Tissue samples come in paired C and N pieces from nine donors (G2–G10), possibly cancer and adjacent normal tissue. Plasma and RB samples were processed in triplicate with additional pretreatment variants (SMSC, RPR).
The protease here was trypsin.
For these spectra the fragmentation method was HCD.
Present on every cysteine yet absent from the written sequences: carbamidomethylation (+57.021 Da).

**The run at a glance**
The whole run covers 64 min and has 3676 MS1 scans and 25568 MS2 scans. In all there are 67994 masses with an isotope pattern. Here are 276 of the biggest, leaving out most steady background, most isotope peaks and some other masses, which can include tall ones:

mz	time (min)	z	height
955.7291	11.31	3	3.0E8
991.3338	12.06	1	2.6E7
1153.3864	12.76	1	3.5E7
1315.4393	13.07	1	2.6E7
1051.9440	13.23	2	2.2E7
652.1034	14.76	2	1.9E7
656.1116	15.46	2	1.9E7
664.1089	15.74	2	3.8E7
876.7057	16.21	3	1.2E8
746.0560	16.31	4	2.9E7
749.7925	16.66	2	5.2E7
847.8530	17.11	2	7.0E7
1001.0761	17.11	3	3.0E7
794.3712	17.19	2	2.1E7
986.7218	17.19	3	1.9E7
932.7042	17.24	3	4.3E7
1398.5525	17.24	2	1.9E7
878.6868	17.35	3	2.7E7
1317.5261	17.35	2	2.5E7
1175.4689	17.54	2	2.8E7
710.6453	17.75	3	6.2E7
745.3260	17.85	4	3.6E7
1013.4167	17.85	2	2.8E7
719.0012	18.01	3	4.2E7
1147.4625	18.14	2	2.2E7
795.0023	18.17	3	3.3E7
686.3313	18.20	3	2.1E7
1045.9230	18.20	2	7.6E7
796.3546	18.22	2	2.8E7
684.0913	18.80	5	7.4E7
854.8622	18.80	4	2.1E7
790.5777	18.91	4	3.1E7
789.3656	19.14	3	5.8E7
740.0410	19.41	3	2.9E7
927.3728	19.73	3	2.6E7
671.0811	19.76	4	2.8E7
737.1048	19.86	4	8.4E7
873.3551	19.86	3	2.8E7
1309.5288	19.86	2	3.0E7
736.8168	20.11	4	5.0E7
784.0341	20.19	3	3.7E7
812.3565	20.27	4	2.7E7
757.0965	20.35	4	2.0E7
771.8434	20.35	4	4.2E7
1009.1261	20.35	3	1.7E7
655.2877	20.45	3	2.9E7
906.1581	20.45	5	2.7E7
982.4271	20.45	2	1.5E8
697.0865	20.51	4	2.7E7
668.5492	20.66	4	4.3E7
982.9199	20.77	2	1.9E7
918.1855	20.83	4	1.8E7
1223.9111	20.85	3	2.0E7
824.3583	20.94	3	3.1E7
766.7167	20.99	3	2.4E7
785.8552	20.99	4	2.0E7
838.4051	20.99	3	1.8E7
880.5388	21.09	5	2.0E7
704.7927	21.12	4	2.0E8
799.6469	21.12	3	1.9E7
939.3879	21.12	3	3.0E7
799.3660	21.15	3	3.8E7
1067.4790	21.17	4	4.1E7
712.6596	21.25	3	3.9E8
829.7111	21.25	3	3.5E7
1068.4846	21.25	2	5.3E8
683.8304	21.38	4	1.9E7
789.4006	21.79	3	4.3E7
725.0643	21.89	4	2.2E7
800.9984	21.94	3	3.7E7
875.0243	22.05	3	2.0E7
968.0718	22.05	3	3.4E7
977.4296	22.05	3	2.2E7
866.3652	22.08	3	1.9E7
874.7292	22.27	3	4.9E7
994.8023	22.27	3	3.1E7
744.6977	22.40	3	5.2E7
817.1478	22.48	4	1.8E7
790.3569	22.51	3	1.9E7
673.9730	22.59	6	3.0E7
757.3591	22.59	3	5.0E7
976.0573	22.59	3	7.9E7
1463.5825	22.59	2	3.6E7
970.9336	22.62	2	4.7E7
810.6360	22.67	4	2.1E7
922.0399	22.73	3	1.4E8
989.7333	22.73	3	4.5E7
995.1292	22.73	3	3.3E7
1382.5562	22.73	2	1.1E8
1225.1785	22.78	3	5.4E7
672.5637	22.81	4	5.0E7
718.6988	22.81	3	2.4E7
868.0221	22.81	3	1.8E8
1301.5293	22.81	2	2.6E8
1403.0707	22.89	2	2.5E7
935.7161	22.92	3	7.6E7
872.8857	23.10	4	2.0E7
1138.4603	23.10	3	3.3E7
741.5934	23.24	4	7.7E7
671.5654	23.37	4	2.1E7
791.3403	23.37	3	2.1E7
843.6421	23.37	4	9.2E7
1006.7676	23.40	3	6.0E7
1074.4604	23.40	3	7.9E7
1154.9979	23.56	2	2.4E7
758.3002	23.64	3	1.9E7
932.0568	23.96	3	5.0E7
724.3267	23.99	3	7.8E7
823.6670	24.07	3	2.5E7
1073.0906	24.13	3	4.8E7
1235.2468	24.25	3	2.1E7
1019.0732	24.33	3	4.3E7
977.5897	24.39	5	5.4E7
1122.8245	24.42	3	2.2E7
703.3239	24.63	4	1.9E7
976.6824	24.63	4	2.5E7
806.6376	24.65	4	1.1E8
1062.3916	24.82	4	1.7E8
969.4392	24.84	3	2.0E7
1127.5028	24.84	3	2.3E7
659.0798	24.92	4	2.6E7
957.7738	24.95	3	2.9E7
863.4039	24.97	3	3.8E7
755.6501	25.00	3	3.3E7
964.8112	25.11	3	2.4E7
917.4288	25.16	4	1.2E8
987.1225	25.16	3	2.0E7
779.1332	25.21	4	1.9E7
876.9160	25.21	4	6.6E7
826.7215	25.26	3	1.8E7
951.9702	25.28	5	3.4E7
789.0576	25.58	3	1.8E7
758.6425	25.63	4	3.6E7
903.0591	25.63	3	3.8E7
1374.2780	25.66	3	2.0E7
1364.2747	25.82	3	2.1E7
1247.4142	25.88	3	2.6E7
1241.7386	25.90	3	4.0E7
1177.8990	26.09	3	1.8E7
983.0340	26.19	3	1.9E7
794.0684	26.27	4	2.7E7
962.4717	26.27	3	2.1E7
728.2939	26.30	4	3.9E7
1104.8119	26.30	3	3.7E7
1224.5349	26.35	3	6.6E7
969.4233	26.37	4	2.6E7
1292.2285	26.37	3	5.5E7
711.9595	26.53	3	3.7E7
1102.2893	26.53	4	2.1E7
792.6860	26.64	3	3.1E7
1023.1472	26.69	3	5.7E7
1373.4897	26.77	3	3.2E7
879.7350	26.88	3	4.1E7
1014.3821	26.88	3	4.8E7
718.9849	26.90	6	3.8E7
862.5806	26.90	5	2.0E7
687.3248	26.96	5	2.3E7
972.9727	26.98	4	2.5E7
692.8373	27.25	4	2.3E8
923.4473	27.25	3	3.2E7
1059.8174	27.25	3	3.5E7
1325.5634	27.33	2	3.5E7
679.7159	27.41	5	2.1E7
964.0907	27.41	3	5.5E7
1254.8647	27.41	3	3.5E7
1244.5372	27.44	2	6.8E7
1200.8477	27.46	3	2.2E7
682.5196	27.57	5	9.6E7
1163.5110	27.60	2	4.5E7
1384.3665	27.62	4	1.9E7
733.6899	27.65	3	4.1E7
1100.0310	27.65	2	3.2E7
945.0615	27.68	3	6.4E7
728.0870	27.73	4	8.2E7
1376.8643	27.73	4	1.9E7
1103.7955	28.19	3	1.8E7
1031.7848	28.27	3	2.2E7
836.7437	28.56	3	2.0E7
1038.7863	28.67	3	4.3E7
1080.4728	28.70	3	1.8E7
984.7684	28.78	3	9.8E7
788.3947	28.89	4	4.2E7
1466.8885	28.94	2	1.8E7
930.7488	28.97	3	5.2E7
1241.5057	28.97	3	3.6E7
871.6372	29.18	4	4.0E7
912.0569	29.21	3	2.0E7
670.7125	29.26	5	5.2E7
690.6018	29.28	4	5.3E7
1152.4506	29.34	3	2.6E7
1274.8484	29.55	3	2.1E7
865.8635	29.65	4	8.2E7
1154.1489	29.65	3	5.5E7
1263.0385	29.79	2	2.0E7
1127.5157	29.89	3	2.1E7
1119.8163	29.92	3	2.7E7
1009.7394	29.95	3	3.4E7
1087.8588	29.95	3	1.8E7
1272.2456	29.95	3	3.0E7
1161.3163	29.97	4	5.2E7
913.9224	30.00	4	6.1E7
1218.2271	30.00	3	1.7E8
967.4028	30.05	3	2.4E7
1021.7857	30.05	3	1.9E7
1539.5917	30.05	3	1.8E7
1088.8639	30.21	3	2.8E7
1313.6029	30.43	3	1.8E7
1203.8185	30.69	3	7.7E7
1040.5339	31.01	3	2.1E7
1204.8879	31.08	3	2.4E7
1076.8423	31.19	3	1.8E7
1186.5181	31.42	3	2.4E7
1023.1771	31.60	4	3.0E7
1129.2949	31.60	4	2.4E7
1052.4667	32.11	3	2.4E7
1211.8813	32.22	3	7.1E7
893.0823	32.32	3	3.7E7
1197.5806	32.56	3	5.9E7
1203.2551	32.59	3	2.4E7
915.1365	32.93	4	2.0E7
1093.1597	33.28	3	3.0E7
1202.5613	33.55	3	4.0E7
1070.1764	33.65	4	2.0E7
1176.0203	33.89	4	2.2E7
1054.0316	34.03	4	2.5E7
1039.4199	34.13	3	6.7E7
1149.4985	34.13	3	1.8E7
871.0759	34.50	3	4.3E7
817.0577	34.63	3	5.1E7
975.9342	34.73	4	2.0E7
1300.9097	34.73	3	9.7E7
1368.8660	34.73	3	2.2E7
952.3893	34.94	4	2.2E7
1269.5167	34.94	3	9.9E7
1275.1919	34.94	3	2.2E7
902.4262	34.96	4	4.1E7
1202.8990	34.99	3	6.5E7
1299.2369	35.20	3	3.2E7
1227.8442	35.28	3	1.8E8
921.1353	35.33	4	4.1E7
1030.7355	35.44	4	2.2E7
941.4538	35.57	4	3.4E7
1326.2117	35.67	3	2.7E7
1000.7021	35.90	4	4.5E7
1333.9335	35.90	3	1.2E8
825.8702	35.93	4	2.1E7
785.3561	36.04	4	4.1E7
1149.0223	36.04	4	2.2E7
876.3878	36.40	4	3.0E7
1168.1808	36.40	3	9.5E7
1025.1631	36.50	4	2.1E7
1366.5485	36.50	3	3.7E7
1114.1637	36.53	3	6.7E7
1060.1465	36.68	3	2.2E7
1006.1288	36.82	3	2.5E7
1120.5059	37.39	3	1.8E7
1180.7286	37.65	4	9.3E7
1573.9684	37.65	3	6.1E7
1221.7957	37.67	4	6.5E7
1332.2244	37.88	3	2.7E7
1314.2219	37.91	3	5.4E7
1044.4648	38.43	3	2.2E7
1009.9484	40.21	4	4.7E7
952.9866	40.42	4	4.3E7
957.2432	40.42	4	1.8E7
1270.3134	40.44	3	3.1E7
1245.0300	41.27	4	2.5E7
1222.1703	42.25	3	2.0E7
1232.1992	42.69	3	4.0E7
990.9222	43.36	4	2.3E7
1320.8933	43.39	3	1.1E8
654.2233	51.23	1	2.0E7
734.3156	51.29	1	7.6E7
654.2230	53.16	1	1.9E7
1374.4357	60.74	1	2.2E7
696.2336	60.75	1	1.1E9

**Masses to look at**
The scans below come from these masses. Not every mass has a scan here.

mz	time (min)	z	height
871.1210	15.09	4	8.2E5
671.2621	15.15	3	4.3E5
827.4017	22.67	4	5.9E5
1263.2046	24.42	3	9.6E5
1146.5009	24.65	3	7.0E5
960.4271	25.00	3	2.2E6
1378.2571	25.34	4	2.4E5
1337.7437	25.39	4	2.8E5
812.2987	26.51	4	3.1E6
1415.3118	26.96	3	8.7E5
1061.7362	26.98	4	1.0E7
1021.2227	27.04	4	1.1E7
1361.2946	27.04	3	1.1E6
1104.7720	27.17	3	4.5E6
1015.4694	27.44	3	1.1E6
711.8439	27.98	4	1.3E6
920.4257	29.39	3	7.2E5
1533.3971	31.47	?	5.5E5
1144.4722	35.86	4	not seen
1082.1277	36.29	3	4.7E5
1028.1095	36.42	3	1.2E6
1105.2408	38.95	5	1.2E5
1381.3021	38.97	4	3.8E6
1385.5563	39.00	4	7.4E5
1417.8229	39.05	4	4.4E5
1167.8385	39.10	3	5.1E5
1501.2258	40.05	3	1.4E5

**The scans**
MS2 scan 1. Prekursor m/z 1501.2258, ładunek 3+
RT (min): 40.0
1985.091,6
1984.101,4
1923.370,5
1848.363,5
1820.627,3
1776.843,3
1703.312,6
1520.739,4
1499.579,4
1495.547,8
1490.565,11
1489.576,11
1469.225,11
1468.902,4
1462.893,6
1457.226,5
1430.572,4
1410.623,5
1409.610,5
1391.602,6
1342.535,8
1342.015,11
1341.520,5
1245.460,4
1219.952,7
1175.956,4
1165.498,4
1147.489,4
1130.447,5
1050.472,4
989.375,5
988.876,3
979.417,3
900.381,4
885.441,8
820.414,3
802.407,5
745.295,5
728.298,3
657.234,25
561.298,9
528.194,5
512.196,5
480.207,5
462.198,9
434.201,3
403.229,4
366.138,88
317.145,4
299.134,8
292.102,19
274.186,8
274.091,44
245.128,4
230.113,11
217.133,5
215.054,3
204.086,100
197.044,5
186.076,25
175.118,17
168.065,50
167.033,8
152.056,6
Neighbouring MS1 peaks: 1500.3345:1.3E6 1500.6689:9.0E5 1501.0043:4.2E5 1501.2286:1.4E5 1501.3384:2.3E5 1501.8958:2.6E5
ID: TQSYPTDWS[Phospho]DDESNNPFSSTDANGDSNPFDDDATS[Phospho]GTEVR (50%); alternatively TQSYPTDWSDDES[Phospho]NNPFSSTDANGDSNPFDDDATS[Phospho]GTEVR (25%)
Positional isomers that this scan does not fully resolve.
Explained peaks under the best match:
- y1, 175.118
- b2, 230.113
- y2, 274.186
- b3-H2O, 299.134
- b3, 317.145
- y3, 403.229
- b4-H2O, 462.198
- b4, 480.207
- y5, 561.298
- y6, 728.298
- y13++, 745.295
- y8-H3PO4, 802.407
- y8, 900.381
- b8, 979.417
- y18++, 988.876
- y18++ iso1, 989.375
- y11-H3PO4, 1147.489
- y22++, 1175.956
- y11, 1245.460
- y25++, 1341.520
- y25++ iso1, 1342.015
- y13-H3PO4, 1391.602
- y13, 1489.576
- y28-NH3++, 1490.565
- p-NH3+++, 1495.547
- b15, 1820.627

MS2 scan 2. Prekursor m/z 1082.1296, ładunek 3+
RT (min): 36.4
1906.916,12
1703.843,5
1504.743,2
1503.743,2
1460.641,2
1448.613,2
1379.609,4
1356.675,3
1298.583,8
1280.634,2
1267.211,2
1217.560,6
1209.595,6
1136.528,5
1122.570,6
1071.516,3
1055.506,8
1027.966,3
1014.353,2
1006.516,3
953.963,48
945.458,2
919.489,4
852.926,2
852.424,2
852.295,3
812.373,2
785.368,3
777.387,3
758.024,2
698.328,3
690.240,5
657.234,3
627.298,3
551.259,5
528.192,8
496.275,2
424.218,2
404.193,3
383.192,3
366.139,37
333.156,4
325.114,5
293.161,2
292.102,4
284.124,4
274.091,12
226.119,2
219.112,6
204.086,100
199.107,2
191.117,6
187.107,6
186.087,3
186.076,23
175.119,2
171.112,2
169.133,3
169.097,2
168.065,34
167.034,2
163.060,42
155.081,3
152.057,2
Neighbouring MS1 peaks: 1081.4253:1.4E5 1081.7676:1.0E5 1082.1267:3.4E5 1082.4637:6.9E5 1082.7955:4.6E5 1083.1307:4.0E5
ID: AFGQFFSPGEVIYNK, glycosylated (about 1541 Da of glycan, composition uncertain) (90%)
Explained peaks:
- int PG, 155.081
- HexNAc-2H2O oxonium, 168.065
- HexNAc-H2O oxonium, 186.076
- int GQ, 186.087
- a2, 191.117
- HexNAc oxonium, 204.086
- b2, 219.112
- int PGE, 284.124
- int FGQ, 333.156
- HexHexNAc oxonium, 366.139
- int PGEV, 383.192
- b4, 404.193
- y3, 424.218
- int PGEVI, 496.275
- Hex2HexNAc oxonium, 528.192
- b5, 551.259
- b6, 698.328
- Y3+++, 758.024
- b7, 785.368
- Y0++, 852.424
- Y0++ iso1, 852.926
- y8, 919.489
- Y1++, 953.963
- y9, 1006.516
- Y2++, 1055.506
- Y3++, 1136.528
- Y4++, 1217.560
- b12, 1280.634
- Y5++, 1298.583
- Y0, 1703.843
- Y1, 1906.916

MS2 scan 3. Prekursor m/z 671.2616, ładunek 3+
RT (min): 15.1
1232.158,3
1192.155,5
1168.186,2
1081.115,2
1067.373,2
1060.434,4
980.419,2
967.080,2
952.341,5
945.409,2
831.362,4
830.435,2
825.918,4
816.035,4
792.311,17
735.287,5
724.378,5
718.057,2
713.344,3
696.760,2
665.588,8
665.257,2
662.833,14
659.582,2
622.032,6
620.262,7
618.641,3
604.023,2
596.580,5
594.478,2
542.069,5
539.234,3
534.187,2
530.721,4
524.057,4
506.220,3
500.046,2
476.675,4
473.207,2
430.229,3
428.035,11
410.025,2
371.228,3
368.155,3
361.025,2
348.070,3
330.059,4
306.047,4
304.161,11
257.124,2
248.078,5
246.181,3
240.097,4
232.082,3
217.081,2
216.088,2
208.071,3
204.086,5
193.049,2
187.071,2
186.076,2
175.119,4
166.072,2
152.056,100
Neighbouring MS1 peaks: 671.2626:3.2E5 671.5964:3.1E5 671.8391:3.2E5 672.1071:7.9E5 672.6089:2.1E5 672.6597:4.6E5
ID: KLECNGENDCGDNSDER (99%)
Explained peaks:
- y1, 175.119
- y2, 304.161
- b3, 371.228
- b8++, 473.207
- y8++, 476.675
- y4, 506.220
- b9++, 530.721
- y9++, 534.187
- y5, 620.262
- p-H2O+++, 665.257
- p-NH3+++, 665.588
- b12++, 696.760
- y6, 735.287
- y7, 792.311
- b7, 831.362
- b8, 945.409
- y8, 952.341
- b9, 1060.434
- y9, 1067.373

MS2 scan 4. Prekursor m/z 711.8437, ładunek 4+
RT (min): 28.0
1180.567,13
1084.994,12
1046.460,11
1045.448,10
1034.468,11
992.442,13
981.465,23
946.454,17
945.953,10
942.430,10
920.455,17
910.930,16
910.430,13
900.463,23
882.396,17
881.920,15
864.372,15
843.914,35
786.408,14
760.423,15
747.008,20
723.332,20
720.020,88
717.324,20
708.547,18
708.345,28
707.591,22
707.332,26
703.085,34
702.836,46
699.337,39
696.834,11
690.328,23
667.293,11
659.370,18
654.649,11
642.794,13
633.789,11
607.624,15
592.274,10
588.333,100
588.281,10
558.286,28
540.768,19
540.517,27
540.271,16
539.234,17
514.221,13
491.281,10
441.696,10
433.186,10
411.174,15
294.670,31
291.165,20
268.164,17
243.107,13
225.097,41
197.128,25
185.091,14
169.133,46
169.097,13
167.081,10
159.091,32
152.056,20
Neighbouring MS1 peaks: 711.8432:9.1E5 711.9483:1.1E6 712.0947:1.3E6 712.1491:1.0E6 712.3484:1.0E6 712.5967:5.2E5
ID: SHWQQQSYLDSGIHSGATTTAPSLSGK (99%)
Explained peaks:
- imm(W), 159.091
- int PS-H2O, 167.081
- int AP, 169.097
- int PS, 185.091
- b2, 225.097
- y3, 291.165
- y6++, 294.670
- b3, 411.174
- b7-NH3++, 433.186
- b7++, 441.696
- y5, 491.281
- b8-H2O++, 514.221
- b4, 539.234
- y6, 588.333
- y7, 659.370
- b5, 667.293
- p-H2O++++, 707.332
- p-NH3++++, 707.591
- y8, 760.423
- y17++, 786.408
- y18++, 843.914
- b7-H2O, 864.372
- y19++, 900.463
- b18++, 992.442
- b19-NH3++, 1034.468
- b8, 1045.448
- b8 iso1, 1046.460

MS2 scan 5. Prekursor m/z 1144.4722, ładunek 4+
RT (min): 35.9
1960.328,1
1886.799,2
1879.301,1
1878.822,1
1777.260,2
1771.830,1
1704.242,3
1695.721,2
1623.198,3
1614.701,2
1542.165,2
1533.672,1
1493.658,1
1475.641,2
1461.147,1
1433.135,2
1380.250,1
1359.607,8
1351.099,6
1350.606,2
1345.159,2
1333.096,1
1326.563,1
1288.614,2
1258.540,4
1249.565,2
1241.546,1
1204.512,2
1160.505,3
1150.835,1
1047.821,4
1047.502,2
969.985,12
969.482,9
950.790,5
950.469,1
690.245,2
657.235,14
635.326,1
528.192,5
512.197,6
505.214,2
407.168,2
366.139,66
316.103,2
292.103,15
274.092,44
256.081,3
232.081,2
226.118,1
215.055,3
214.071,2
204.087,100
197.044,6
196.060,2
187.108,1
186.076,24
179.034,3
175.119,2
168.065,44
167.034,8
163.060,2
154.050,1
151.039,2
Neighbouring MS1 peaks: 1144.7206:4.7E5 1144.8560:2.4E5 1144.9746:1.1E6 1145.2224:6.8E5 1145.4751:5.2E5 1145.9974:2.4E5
ID: QQQHLFGSNVTDCSGNFCLFR and an N-glycan of composition HexNAc4Hex5Fuc1NeuAc1 (+2059.735 Da), position not fixed by the fragments (90%)
Explained peaks:
- HexNAc-2H2O oxonium, 168.065
- y1, 175.119
- HexNAc-H2O oxonium, 186.076
- HexNAc oxonium, 204.087
- NeuAc-H2O oxonium, 274.092
- NeuAc oxonium, 292.103
- HexHexNAc oxonium, 366.139
- b4-NH3, 505.214
- HexHexNAcFuc oxonium, 512.197
- Hex2HexNAc oxonium, 528.192
- b5, 635.326
- HexHexNAcNeuAc oxonium, 657.235
- y9, 1160.505
- Y1++, 1359.607
- Y2++, 1461.147
- y12, 1475.641
- Y3++, 1542.165
- Y4++, 1623.198
- Y5++, 1704.242

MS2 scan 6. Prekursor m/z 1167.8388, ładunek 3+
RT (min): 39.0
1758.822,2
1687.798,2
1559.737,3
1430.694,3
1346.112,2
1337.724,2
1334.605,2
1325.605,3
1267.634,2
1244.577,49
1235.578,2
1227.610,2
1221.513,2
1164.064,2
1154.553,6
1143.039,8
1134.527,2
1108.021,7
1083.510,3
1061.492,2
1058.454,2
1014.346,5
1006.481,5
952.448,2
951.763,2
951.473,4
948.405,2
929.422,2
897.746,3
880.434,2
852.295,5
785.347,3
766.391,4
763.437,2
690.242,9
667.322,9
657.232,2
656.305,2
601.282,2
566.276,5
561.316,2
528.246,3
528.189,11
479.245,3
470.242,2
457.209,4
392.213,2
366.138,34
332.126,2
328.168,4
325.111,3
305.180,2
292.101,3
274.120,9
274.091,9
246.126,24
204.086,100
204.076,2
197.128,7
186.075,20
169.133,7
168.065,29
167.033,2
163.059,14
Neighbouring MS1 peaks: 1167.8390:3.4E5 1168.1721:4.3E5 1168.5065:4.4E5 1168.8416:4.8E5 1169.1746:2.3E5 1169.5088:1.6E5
ID: CIPVMEAQEYIANVTSSSSAK plus an N-glycan near 1216 Da; its composition is open (90%)
Explained peaks:
- HexNAc-2H2O oxonium, 168.065
- int PV-CO, 169.133
- HexNAc-H2O oxonium, 186.075
- int PV, 197.128
- HexNAc oxonium, 204.086
- a2, 246.126
- b2, 274.120
- y3, 305.180
- int PVM, 328.168
- int MEA, 332.126
- HexHexNAc oxonium, 366.138
- y4, 392.213
- int PVME, 457.209
- b4, 470.242
- y5, 479.245
- Hex2HexNAc oxonium, 528.189
- int PVMEA, 528.246
- y6, 566.276
- b5, 601.282
- int PVMEAQ, 656.305
- y7, 667.322
- y8, 766.391
- y9, 880.434
- Y2+++, 897.746
- b8, 929.422
- y10, 951.473
- Y3+++, 951.763
- y19++, 1006.481
- b9, 1058.454
- Y0++, 1143.039
- b10, 1221.513
- y12, 1227.610
- Y1++, 1244.577
- b11, 1334.605
- Y2++, 1346.112

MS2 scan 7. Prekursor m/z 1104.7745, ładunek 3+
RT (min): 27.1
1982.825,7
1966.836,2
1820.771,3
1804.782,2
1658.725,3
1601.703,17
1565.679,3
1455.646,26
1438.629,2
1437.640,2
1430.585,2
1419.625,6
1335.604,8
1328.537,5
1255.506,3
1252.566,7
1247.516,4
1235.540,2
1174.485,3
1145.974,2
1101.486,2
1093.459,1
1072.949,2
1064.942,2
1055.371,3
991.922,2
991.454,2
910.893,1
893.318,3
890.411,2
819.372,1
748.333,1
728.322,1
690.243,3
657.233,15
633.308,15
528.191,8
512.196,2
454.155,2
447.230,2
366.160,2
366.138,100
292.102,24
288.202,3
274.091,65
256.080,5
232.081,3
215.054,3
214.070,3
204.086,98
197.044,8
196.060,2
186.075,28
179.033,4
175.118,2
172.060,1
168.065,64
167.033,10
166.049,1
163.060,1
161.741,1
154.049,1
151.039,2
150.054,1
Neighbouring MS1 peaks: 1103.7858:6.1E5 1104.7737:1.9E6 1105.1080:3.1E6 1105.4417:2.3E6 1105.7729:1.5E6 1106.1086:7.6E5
ID: N[Glycan:HexNAc4Hex5Fuc1NeuAc1]FTAADWGQSR (90%)
Explained peaks:
- HexNAc-2H2O oxonium, 168.065
- y1, 175.118
- HexNAc-H2O oxonium, 186.075
- HexNAc oxonium, 204.086
- NeuAc-H2O oxonium, 274.091
- NeuAc oxonium, 292.102
- HexHexNAc oxonium, 366.138
- y6-NH3++, 366.160
- y4, 447.230
- HexHexNAcFuc oxonium, 512.196
- Hex2HexNAc oxonium, 528.191
- y5, 633.308
- HexHexNAcNeuAc oxonium, 657.233
- Y1++, 728.322
- y6, 748.333
- y7, 819.372
- y8, 890.411
- Y3++, 910.893
- y9, 991.454
- Y4++, 991.922
- Y5++, 1072.949
- Y0, 1252.566
- Y1, 1455.646
- Y1+Fuc, 1601.703
- Y2, 1658.725
- Y2+Fuc, 1804.782
- Y3, 1820.771
- Y4, 1982.825

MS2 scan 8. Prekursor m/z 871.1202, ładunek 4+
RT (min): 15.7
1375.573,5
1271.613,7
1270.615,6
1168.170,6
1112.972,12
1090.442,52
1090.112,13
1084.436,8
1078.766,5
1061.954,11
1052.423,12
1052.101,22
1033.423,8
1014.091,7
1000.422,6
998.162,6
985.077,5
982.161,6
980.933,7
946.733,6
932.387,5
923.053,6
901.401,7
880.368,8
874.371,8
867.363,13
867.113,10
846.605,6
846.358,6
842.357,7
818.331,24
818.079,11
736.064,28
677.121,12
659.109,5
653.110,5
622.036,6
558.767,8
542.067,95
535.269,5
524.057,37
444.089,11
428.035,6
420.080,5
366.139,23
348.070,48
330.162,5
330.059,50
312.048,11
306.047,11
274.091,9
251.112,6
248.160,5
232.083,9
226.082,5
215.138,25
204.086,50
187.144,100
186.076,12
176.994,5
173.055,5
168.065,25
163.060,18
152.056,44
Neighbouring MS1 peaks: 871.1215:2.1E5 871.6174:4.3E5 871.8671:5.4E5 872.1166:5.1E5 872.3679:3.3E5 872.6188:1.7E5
ID: TLNGGSDAQDGNQPQHNGESNEDSKDNHEASTK (60%)
Explained peaks:
- a2, 187.144
- b2, 215.138
- y2, 248.160
- y5, 535.269
- y10++, 558.767
- y16++, 874.371
- y8, 901.401
- b31+++, 1078.766

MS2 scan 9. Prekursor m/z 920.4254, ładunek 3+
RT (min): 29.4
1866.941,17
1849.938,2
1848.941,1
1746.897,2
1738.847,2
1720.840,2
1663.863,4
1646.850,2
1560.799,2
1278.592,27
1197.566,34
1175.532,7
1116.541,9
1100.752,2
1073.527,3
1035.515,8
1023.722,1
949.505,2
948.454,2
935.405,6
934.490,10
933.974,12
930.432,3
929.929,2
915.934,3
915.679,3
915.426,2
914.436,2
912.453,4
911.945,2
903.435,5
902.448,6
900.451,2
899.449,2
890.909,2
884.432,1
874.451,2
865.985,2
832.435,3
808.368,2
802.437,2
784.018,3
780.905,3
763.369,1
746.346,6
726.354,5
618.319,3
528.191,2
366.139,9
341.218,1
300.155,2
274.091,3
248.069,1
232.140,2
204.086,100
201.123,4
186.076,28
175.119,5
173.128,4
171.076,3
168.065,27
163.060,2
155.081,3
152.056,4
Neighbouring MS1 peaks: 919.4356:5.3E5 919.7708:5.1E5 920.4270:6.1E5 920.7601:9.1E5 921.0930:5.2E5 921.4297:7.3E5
ID: GELN[Glycan:HexNAc3Hex3]TSIFSSRPIDK (90%)
Explained peaks:
- HexNAc-2H2O oxonium, 168.065
- int SI-CO, 173.128
- HexNAc-H2O oxonium, 186.076
- int SI, 201.123
- HexNAc oxonium, 204.086
- b3, 300.155
- HexHexNAc oxonium, 366.139
- Hex2HexNAc oxonium, 528.191
- y7, 802.437
- Y0++, 832.435
- Y1++, 933.974
- y8, 949.505
- Y2++, 1035.515
- Y3++, 1116.541
- Y4++, 1197.566
- Y5++, 1278.592
- Y0, 1663.863
- Y1, 1866.941

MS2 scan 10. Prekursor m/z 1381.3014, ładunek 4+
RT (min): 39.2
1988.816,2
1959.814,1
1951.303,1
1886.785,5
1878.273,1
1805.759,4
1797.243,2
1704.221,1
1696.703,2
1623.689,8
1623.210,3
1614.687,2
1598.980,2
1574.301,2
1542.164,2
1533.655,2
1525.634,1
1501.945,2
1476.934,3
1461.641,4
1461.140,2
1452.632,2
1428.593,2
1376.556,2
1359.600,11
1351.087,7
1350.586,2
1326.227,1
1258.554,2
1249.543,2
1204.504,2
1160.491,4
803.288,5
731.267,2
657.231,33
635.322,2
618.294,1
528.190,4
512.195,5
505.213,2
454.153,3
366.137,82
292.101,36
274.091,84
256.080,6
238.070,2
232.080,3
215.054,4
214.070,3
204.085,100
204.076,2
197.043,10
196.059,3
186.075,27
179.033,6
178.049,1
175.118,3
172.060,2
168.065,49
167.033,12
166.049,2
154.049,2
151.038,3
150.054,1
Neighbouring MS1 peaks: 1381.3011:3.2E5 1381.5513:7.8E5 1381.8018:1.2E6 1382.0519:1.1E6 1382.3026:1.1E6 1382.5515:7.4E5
ID: QQQHLFGSNVTDCSGNFCLFR + an N-glycan of composition HexNAc5Hex6Fuc1NeuAc3 (+3007.058 Da) (site open) (90%)
Explained peaks:
- HexNAc-2H2O oxonium, 168.065
- y1, 175.118
- HexNAc-H2O oxonium, 186.075
- HexNAc oxonium, 204.085
- NeuAc-H2O oxonium, 274.091
- NeuAc oxonium, 292.101
- HexHexNAc oxonium, 366.137
- b4-NH3, 505.213
- HexHexNAcFuc oxonium, 512.195
- Hex2HexNAc oxonium, 528.190
- b5-NH3, 618.294
- b5, 635.322
- HexHexNAcNeuAc oxonium, 657.231
- y9, 1160.491
- Y1++, 1359.600
- y11, 1376.556
- Y2++, 1461.140
- Y2++ iso1, 1461.641
- Y3++, 1542.164
- Y4++, 1623.210
- Y5++, 1704.221

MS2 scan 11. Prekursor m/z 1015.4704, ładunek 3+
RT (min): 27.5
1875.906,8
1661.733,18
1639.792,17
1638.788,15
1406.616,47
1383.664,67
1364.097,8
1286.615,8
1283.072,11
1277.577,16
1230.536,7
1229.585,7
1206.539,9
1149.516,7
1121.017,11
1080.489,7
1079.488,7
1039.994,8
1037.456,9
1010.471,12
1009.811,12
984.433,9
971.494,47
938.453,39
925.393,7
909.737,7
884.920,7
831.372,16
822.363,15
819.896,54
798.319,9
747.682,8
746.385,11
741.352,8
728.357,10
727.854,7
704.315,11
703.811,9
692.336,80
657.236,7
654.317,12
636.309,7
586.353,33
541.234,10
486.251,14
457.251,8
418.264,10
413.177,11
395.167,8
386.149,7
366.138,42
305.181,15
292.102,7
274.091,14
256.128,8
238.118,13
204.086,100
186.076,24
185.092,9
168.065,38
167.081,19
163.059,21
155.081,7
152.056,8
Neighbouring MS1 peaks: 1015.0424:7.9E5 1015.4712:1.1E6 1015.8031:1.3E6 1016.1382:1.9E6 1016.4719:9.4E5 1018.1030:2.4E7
ID: TQSHSISSSSFGAEPSAPGGGGSPGACPALGTK (99%)
Explained peaks:
- int PG, 155.081
- int PS-H2O, 167.081
- int PS, 185.092
- int PSA-H2O, 238.118
- int PSA, 256.128
- y3, 305.181
- int PGAC, 386.149
- int PGGGGS, 413.177
- y4, 418.264
- y10++, 486.251
- b5, 541.234
- y6, 586.353
- b6-H2O, 636.309
- b6, 654.317
- y16++, 692.336
- b14++, 703.811
- b14++ iso1, 704.315
- y17++, 727.854
- y17++ iso1, 728.357
- b7, 741.352
- y7, 746.385
- y19++, 819.896
- b17-H2O++, 822.363
- b17++, 831.372
- y10, 971.494
- b10-H2O, 984.433
- b23++, 1037.456
- b11, 1149.516
- b12, 1206.539
- y14, 1229.585
- b13, 1277.577
- y15, 1286.615
- y16, 1383.664
- b14, 1406.616
- y19, 1638.788
- y19 iso1, 1639.792
- b17, 1661.733

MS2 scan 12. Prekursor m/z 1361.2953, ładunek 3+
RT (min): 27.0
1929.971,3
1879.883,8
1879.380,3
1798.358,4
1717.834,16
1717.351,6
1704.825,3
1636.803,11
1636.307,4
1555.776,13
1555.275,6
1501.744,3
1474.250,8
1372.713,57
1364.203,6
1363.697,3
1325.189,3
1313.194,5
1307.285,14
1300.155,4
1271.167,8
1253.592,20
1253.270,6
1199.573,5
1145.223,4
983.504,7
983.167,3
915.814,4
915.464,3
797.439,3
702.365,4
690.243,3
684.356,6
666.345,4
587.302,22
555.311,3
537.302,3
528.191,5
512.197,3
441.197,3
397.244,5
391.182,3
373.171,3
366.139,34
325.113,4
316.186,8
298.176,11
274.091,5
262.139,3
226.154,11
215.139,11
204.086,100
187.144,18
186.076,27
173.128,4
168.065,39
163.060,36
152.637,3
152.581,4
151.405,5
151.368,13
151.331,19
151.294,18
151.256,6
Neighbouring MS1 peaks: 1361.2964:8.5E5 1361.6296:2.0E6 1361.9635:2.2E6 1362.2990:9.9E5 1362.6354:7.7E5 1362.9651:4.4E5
ID: TITVSAELPKPSISSN[Glycan:HexNAc2Hex7]NSKPVEDK (90%)
Explained peaks:
- HexNAc-2H2O oxonium, 168.065
- HexNAc-H2O oxonium, 186.076
- a2, 187.144
- HexNAc oxonium, 204.086
- b2, 215.139
- int PK, 226.154
- y2, 262.139
- b3-H2O, 298.176
- b3, 316.186
- HexHexNAc oxonium, 366.139
- y3-H2O, 373.171
- y3, 391.182
- b4-H2O, 397.244
- int PVED, 441.197
- Hex2HexNAc oxonium, 528.191
- b6-H2O, 555.311
- y5, 587.302
- b7-H2O, 684.356
- b7, 702.365
- b8-H2O, 797.439
- Y2+++, 983.167
- Y2+++ iso1, 983.504
- Y5+++, 1145.223
- Y0++, 1271.167
- Y1++, 1372.713
- Y2++, 1474.250
- y14, 1501.744
- Y3++, 1555.275
- Y3++ iso1, 1555.776
- Y4++, 1636.307
- Y4++ iso1, 1636.803

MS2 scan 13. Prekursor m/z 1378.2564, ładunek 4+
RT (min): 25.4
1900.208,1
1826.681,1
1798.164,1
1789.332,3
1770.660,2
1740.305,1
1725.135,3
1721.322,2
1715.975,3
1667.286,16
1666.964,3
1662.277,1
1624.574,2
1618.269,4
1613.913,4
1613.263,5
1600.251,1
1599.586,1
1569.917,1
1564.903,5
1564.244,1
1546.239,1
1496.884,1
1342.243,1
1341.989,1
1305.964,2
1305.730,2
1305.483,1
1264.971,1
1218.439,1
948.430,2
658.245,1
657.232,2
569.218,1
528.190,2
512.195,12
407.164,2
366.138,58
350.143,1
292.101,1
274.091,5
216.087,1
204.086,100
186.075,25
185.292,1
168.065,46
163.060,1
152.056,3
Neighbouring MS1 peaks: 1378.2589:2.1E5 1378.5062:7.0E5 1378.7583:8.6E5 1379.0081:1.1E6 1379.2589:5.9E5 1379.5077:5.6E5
ID: unassigned

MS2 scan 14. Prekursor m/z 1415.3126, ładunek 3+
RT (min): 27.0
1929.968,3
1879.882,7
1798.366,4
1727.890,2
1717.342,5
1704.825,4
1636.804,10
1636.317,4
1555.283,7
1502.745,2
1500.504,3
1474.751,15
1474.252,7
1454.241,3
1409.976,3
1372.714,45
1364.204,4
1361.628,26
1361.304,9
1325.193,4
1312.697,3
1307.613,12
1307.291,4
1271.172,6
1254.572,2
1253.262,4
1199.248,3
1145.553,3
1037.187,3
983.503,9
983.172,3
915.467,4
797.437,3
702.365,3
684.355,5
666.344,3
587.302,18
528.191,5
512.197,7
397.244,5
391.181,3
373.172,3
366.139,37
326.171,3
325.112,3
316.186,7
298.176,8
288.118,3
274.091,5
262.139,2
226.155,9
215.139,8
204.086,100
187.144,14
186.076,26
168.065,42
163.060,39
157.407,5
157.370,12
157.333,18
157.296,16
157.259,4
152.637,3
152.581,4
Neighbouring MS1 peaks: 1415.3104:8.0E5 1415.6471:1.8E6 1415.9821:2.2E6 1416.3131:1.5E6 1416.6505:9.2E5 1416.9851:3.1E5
ID: TITVSAELPKPSISSNNSKPVEDK with an N-glycan of about 1703 Da, composition not settled (90%)
Explained peaks:
- HexNAc-2H2O oxonium, 168.065
- HexNAc-H2O oxonium, 186.076
- a2, 187.144
- HexNAc oxonium, 204.086
- b2, 215.139
- int PK, 226.155
- y2, 262.139
- int SAE, 288.118
- b3-H2O, 298.176
- b3, 316.186
- int PVE, 326.171
- HexHexNAc oxonium, 366.139
- y3-H2O, 373.172
- y3, 391.181
- b4-H2O, 397.244
- Hex2HexNAc oxonium, 528.191
- y5, 587.302
- b7-H2O, 684.355
- b7, 702.365
- b8-H2O, 797.437
- Y2+++, 983.172
- Y2+++ iso1, 983.503
- Y3+++, 1037.187
- Y0++, 1271.172
- Y1++, 1372.714
- Y2++, 1474.252
- Y2++ iso1, 1474.751
- Y3++, 1555.283
- Y4++, 1636.317
- Y5++, 1717.342

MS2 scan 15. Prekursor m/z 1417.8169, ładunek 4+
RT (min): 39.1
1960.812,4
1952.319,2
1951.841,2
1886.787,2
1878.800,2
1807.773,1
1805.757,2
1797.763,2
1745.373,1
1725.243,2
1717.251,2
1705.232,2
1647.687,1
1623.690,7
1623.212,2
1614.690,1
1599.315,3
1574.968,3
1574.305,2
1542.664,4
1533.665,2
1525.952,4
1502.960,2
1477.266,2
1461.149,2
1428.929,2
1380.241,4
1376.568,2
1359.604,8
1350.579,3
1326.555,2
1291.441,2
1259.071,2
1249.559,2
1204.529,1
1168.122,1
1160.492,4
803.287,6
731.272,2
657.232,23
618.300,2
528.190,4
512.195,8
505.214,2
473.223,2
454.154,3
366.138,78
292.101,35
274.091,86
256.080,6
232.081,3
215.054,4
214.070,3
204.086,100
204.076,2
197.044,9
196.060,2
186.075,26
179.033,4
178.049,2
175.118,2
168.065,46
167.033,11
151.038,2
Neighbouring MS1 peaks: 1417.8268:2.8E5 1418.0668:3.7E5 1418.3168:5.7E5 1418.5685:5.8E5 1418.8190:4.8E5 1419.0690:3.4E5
ID: no peptide assigned

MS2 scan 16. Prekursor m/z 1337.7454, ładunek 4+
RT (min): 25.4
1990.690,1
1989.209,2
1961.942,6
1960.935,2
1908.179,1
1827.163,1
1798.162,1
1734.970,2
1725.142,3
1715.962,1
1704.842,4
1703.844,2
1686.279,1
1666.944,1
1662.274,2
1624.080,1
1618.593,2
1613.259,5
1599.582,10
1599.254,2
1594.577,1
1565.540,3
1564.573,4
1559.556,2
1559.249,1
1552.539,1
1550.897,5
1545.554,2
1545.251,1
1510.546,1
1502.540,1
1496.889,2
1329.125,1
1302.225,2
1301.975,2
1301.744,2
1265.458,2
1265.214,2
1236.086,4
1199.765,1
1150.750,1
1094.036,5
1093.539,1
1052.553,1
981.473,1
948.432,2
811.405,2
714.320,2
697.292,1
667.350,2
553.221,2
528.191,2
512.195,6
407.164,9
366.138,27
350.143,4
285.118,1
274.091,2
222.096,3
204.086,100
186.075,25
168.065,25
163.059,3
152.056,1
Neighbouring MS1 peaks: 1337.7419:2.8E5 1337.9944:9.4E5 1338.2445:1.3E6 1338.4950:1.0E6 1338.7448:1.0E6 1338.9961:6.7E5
ID: none found

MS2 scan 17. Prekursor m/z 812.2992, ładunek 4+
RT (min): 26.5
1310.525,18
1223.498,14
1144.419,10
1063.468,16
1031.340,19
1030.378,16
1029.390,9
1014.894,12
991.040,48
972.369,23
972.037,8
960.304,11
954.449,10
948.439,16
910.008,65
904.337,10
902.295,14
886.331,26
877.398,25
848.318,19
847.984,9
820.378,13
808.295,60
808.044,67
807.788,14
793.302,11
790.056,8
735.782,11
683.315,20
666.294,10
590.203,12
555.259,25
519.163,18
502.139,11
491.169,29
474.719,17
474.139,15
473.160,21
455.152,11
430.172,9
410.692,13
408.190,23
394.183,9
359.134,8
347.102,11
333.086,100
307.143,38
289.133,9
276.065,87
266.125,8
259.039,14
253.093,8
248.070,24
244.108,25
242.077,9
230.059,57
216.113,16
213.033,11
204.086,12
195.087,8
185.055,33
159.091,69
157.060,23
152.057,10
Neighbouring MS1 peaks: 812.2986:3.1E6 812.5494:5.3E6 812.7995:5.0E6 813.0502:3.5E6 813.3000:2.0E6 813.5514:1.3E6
ID: CDGWADCTDHSDELNCSCDAGHQFTCK (99%)
Explained peaks:
- imm(W), 159.091
- int GH, 195.087
- int GW-CO, 216.113
- int GW, 244.108
- a2, 248.070
- int DH, 253.093
- int HQ, 266.125
- b2, 276.065
- y2-H2O, 289.133
- y2, 307.143
- b3, 333.086
- int ADC, 347.102
- int DGW, 359.134
- int AGHQ, 394.183
- y3, 408.190
- y6++, 410.692
- int DGWA, 430.172
- int DHSD, 455.152
- y8++, 474.719
- a4, 491.169
- b4, 519.163
- y4, 555.259
- b5, 590.203
- y5-NH3, 666.294
- y5, 683.315
- y12++, 735.782
- p-H2O++++, 807.788
- p-NH3++++, 808.044
- p-NH3++++ iso1, 808.295
- y6, 820.378
- y21+++, 847.984
- y21+++ iso1, 848.318
- y7, 877.398
- y22+++, 886.331
- y23+++, 910.008
- y8, 948.439
- y24+++, 972.037
- y24+++ iso1, 972.369
- y25+++, 991.040
- y17++, 1014.894
- y26+++, 1029.390
- y9, 1063.468
- y10, 1223.498
- y11, 1310.525

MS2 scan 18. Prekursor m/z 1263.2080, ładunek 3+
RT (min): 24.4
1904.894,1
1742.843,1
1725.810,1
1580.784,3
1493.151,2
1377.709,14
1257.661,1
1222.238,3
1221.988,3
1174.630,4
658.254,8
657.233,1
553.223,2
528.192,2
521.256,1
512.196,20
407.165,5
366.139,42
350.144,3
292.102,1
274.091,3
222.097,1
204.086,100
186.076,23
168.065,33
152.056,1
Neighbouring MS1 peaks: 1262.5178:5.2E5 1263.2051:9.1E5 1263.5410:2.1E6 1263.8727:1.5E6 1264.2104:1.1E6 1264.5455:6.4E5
ID: not identified

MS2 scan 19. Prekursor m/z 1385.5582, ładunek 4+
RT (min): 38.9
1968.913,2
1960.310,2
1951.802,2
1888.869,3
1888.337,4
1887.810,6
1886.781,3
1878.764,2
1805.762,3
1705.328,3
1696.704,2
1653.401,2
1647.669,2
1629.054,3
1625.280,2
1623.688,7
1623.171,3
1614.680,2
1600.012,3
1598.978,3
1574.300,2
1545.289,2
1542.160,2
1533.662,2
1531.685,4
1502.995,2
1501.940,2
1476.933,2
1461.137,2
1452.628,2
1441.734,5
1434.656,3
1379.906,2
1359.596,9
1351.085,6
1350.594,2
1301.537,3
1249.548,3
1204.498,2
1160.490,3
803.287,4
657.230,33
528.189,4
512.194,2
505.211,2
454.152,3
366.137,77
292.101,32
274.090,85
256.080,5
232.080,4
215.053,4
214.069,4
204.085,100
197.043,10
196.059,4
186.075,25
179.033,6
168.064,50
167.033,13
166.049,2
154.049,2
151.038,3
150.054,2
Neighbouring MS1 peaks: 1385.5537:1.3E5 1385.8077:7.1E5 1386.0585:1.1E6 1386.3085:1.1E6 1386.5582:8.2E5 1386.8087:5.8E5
ID: no peptide assigned

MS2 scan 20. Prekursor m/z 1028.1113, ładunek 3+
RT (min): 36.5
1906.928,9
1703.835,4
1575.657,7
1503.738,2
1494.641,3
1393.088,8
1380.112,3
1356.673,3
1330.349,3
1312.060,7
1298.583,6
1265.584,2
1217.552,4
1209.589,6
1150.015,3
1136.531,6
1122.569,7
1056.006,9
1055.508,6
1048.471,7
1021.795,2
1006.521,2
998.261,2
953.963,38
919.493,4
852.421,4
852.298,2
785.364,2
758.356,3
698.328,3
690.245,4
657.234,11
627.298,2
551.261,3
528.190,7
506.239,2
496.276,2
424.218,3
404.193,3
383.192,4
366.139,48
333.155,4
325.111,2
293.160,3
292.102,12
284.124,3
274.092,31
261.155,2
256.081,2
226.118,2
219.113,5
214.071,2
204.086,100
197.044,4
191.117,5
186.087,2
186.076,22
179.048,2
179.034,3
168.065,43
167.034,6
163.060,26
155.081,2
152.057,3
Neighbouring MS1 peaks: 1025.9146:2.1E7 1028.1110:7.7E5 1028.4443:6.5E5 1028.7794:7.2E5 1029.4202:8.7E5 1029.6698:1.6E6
ID: AFGQFFSPGEVIYNK, glycosylated (about 1378 Da of glycan, composition uncertain) (90%)
Explained peaks:
- int PG, 155.081
- HexNAc-2H2O oxonium, 168.065
- HexNAc-H2O oxonium, 186.076
- int GQ, 186.087
- a2, 191.117
- HexNAc oxonium, 204.086
- b2, 219.113
- y2, 261.155
- int PGE, 284.124
- int FGQ, 333.155
- HexHexNAc oxonium, 366.139
- int PGEV, 383.192
- b4, 404.193
- y3, 424.218
- int PGEVI, 496.276
- Hex2HexNAc oxonium, 528.190
- b5, 551.261
- b6, 698.328
- b7, 785.364
- Y0++, 852.421
- y8, 919.493
- Y1++, 953.963
- y9, 1006.521
- Y2++, 1055.508
- Y2++ iso1, 1056.006
- Y3++, 1136.531
- Y4++, 1217.552
- Y5++, 1298.583
- Y0, 1703.835
- Y1, 1906.928

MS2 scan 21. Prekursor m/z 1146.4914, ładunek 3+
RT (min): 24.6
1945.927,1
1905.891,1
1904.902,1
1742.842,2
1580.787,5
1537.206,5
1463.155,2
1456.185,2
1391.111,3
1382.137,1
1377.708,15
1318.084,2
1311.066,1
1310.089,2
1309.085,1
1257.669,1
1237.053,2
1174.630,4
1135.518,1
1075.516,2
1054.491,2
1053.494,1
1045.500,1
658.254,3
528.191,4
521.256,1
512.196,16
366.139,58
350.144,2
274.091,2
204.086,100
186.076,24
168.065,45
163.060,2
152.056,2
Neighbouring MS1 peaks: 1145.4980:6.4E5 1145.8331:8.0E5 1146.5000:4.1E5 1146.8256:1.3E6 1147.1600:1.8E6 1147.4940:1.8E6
ID: no peptide assigned

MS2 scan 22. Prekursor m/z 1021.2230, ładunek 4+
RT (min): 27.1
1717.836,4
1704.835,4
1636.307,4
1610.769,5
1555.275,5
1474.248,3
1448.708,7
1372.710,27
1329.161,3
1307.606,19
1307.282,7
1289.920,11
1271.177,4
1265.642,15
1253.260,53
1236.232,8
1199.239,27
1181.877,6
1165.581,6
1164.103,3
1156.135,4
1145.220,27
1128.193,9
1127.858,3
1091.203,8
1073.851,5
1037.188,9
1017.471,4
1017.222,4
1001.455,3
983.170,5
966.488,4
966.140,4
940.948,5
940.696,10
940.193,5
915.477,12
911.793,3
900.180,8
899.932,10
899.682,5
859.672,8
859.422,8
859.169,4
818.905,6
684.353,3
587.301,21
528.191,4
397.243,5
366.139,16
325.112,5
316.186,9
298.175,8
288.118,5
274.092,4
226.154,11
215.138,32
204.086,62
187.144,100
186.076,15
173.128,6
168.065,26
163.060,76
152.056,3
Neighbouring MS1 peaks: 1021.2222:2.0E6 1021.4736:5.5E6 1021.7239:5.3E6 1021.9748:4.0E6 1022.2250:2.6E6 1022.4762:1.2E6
ID: unassigned

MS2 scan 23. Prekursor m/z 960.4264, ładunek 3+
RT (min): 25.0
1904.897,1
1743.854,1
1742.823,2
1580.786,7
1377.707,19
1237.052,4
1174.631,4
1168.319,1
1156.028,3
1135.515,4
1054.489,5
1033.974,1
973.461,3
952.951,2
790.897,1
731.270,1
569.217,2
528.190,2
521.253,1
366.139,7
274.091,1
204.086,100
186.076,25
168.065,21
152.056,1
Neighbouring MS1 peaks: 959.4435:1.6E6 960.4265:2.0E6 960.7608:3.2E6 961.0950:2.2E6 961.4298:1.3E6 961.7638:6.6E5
ID: no confident match

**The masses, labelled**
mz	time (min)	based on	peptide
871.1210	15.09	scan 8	TLNGGSDAQDGNQPQHNGESNEDSKDNHEASTK (uncertain)
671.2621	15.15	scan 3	KLECNGENDCGDNSDER
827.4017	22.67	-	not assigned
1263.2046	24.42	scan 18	not assigned
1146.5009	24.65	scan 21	not assigned
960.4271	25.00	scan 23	not assigned
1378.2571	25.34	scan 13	not assigned
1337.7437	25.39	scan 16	not assigned
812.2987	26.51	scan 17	CDGWADCTDHSDELNCSCDAGHQFTCK
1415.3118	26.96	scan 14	TITVSAELPKPSISSNNSKPVEDK plus an N-glycan near 1703 Da; its composition is open
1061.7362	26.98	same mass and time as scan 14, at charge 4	TITVSAELPKPSISSNNSKPVEDK plus an N-glycan near 1703 Da; its composition is open
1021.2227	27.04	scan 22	not assigned
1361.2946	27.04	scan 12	TITVSAELPKPSISSN[Glycan:HexNAc2Hex7]NSKPVEDK
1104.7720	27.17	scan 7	N[Glycan:HexNAc4Hex5Fuc1NeuAc1]FTAADWGQSR
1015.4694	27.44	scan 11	TQSHSISSSSFGAEPSAPGGGGSPGACPALGTK
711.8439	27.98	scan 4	SHWQQQSYLDSGIHSGATTTAPSLSGK
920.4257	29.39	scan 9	GELN[Glycan:HexNAc3Hex3]TSIFSSRPIDK
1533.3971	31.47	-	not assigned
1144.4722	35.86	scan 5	QQQHLFGSNVTDCSGNFCLFR with an N-glycan of composition HexNAc4Hex5Fuc1NeuAc1 (+2059.735 Da); the site is not settled
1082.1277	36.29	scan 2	AFGQFFSPGEVIYNK carrying about 1541 Da of N-glycan of unsettled composition
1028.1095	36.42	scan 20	AFGQFFSPGEVIYNK plus an N-glycan near 1378 Da; its composition is open
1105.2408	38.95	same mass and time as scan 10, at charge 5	QQQHLFGSNVTDCSGNFCLFR plus an N-glycan of composition HexNAc5Hex6Fuc1NeuAc3 (+3007.058 Da), site not determined
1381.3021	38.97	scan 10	QQQHLFGSNVTDCSGNFCLFR, carrying an N-glycan of composition HexNAc5Hex6Fuc1NeuAc3 (+3007.058 Da) at an undetermined site
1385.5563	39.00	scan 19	not assigned
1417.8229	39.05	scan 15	not assigned
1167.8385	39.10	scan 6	CIPVMEAQEYIANVTSSSSAK plus an N-glycan near 1216 Da; its composition is open
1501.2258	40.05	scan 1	TQSYPTDWS[Phospho]DDESNNPFSSTDANGDSNPFDDDATS[Phospho]GTEVR (uncertain)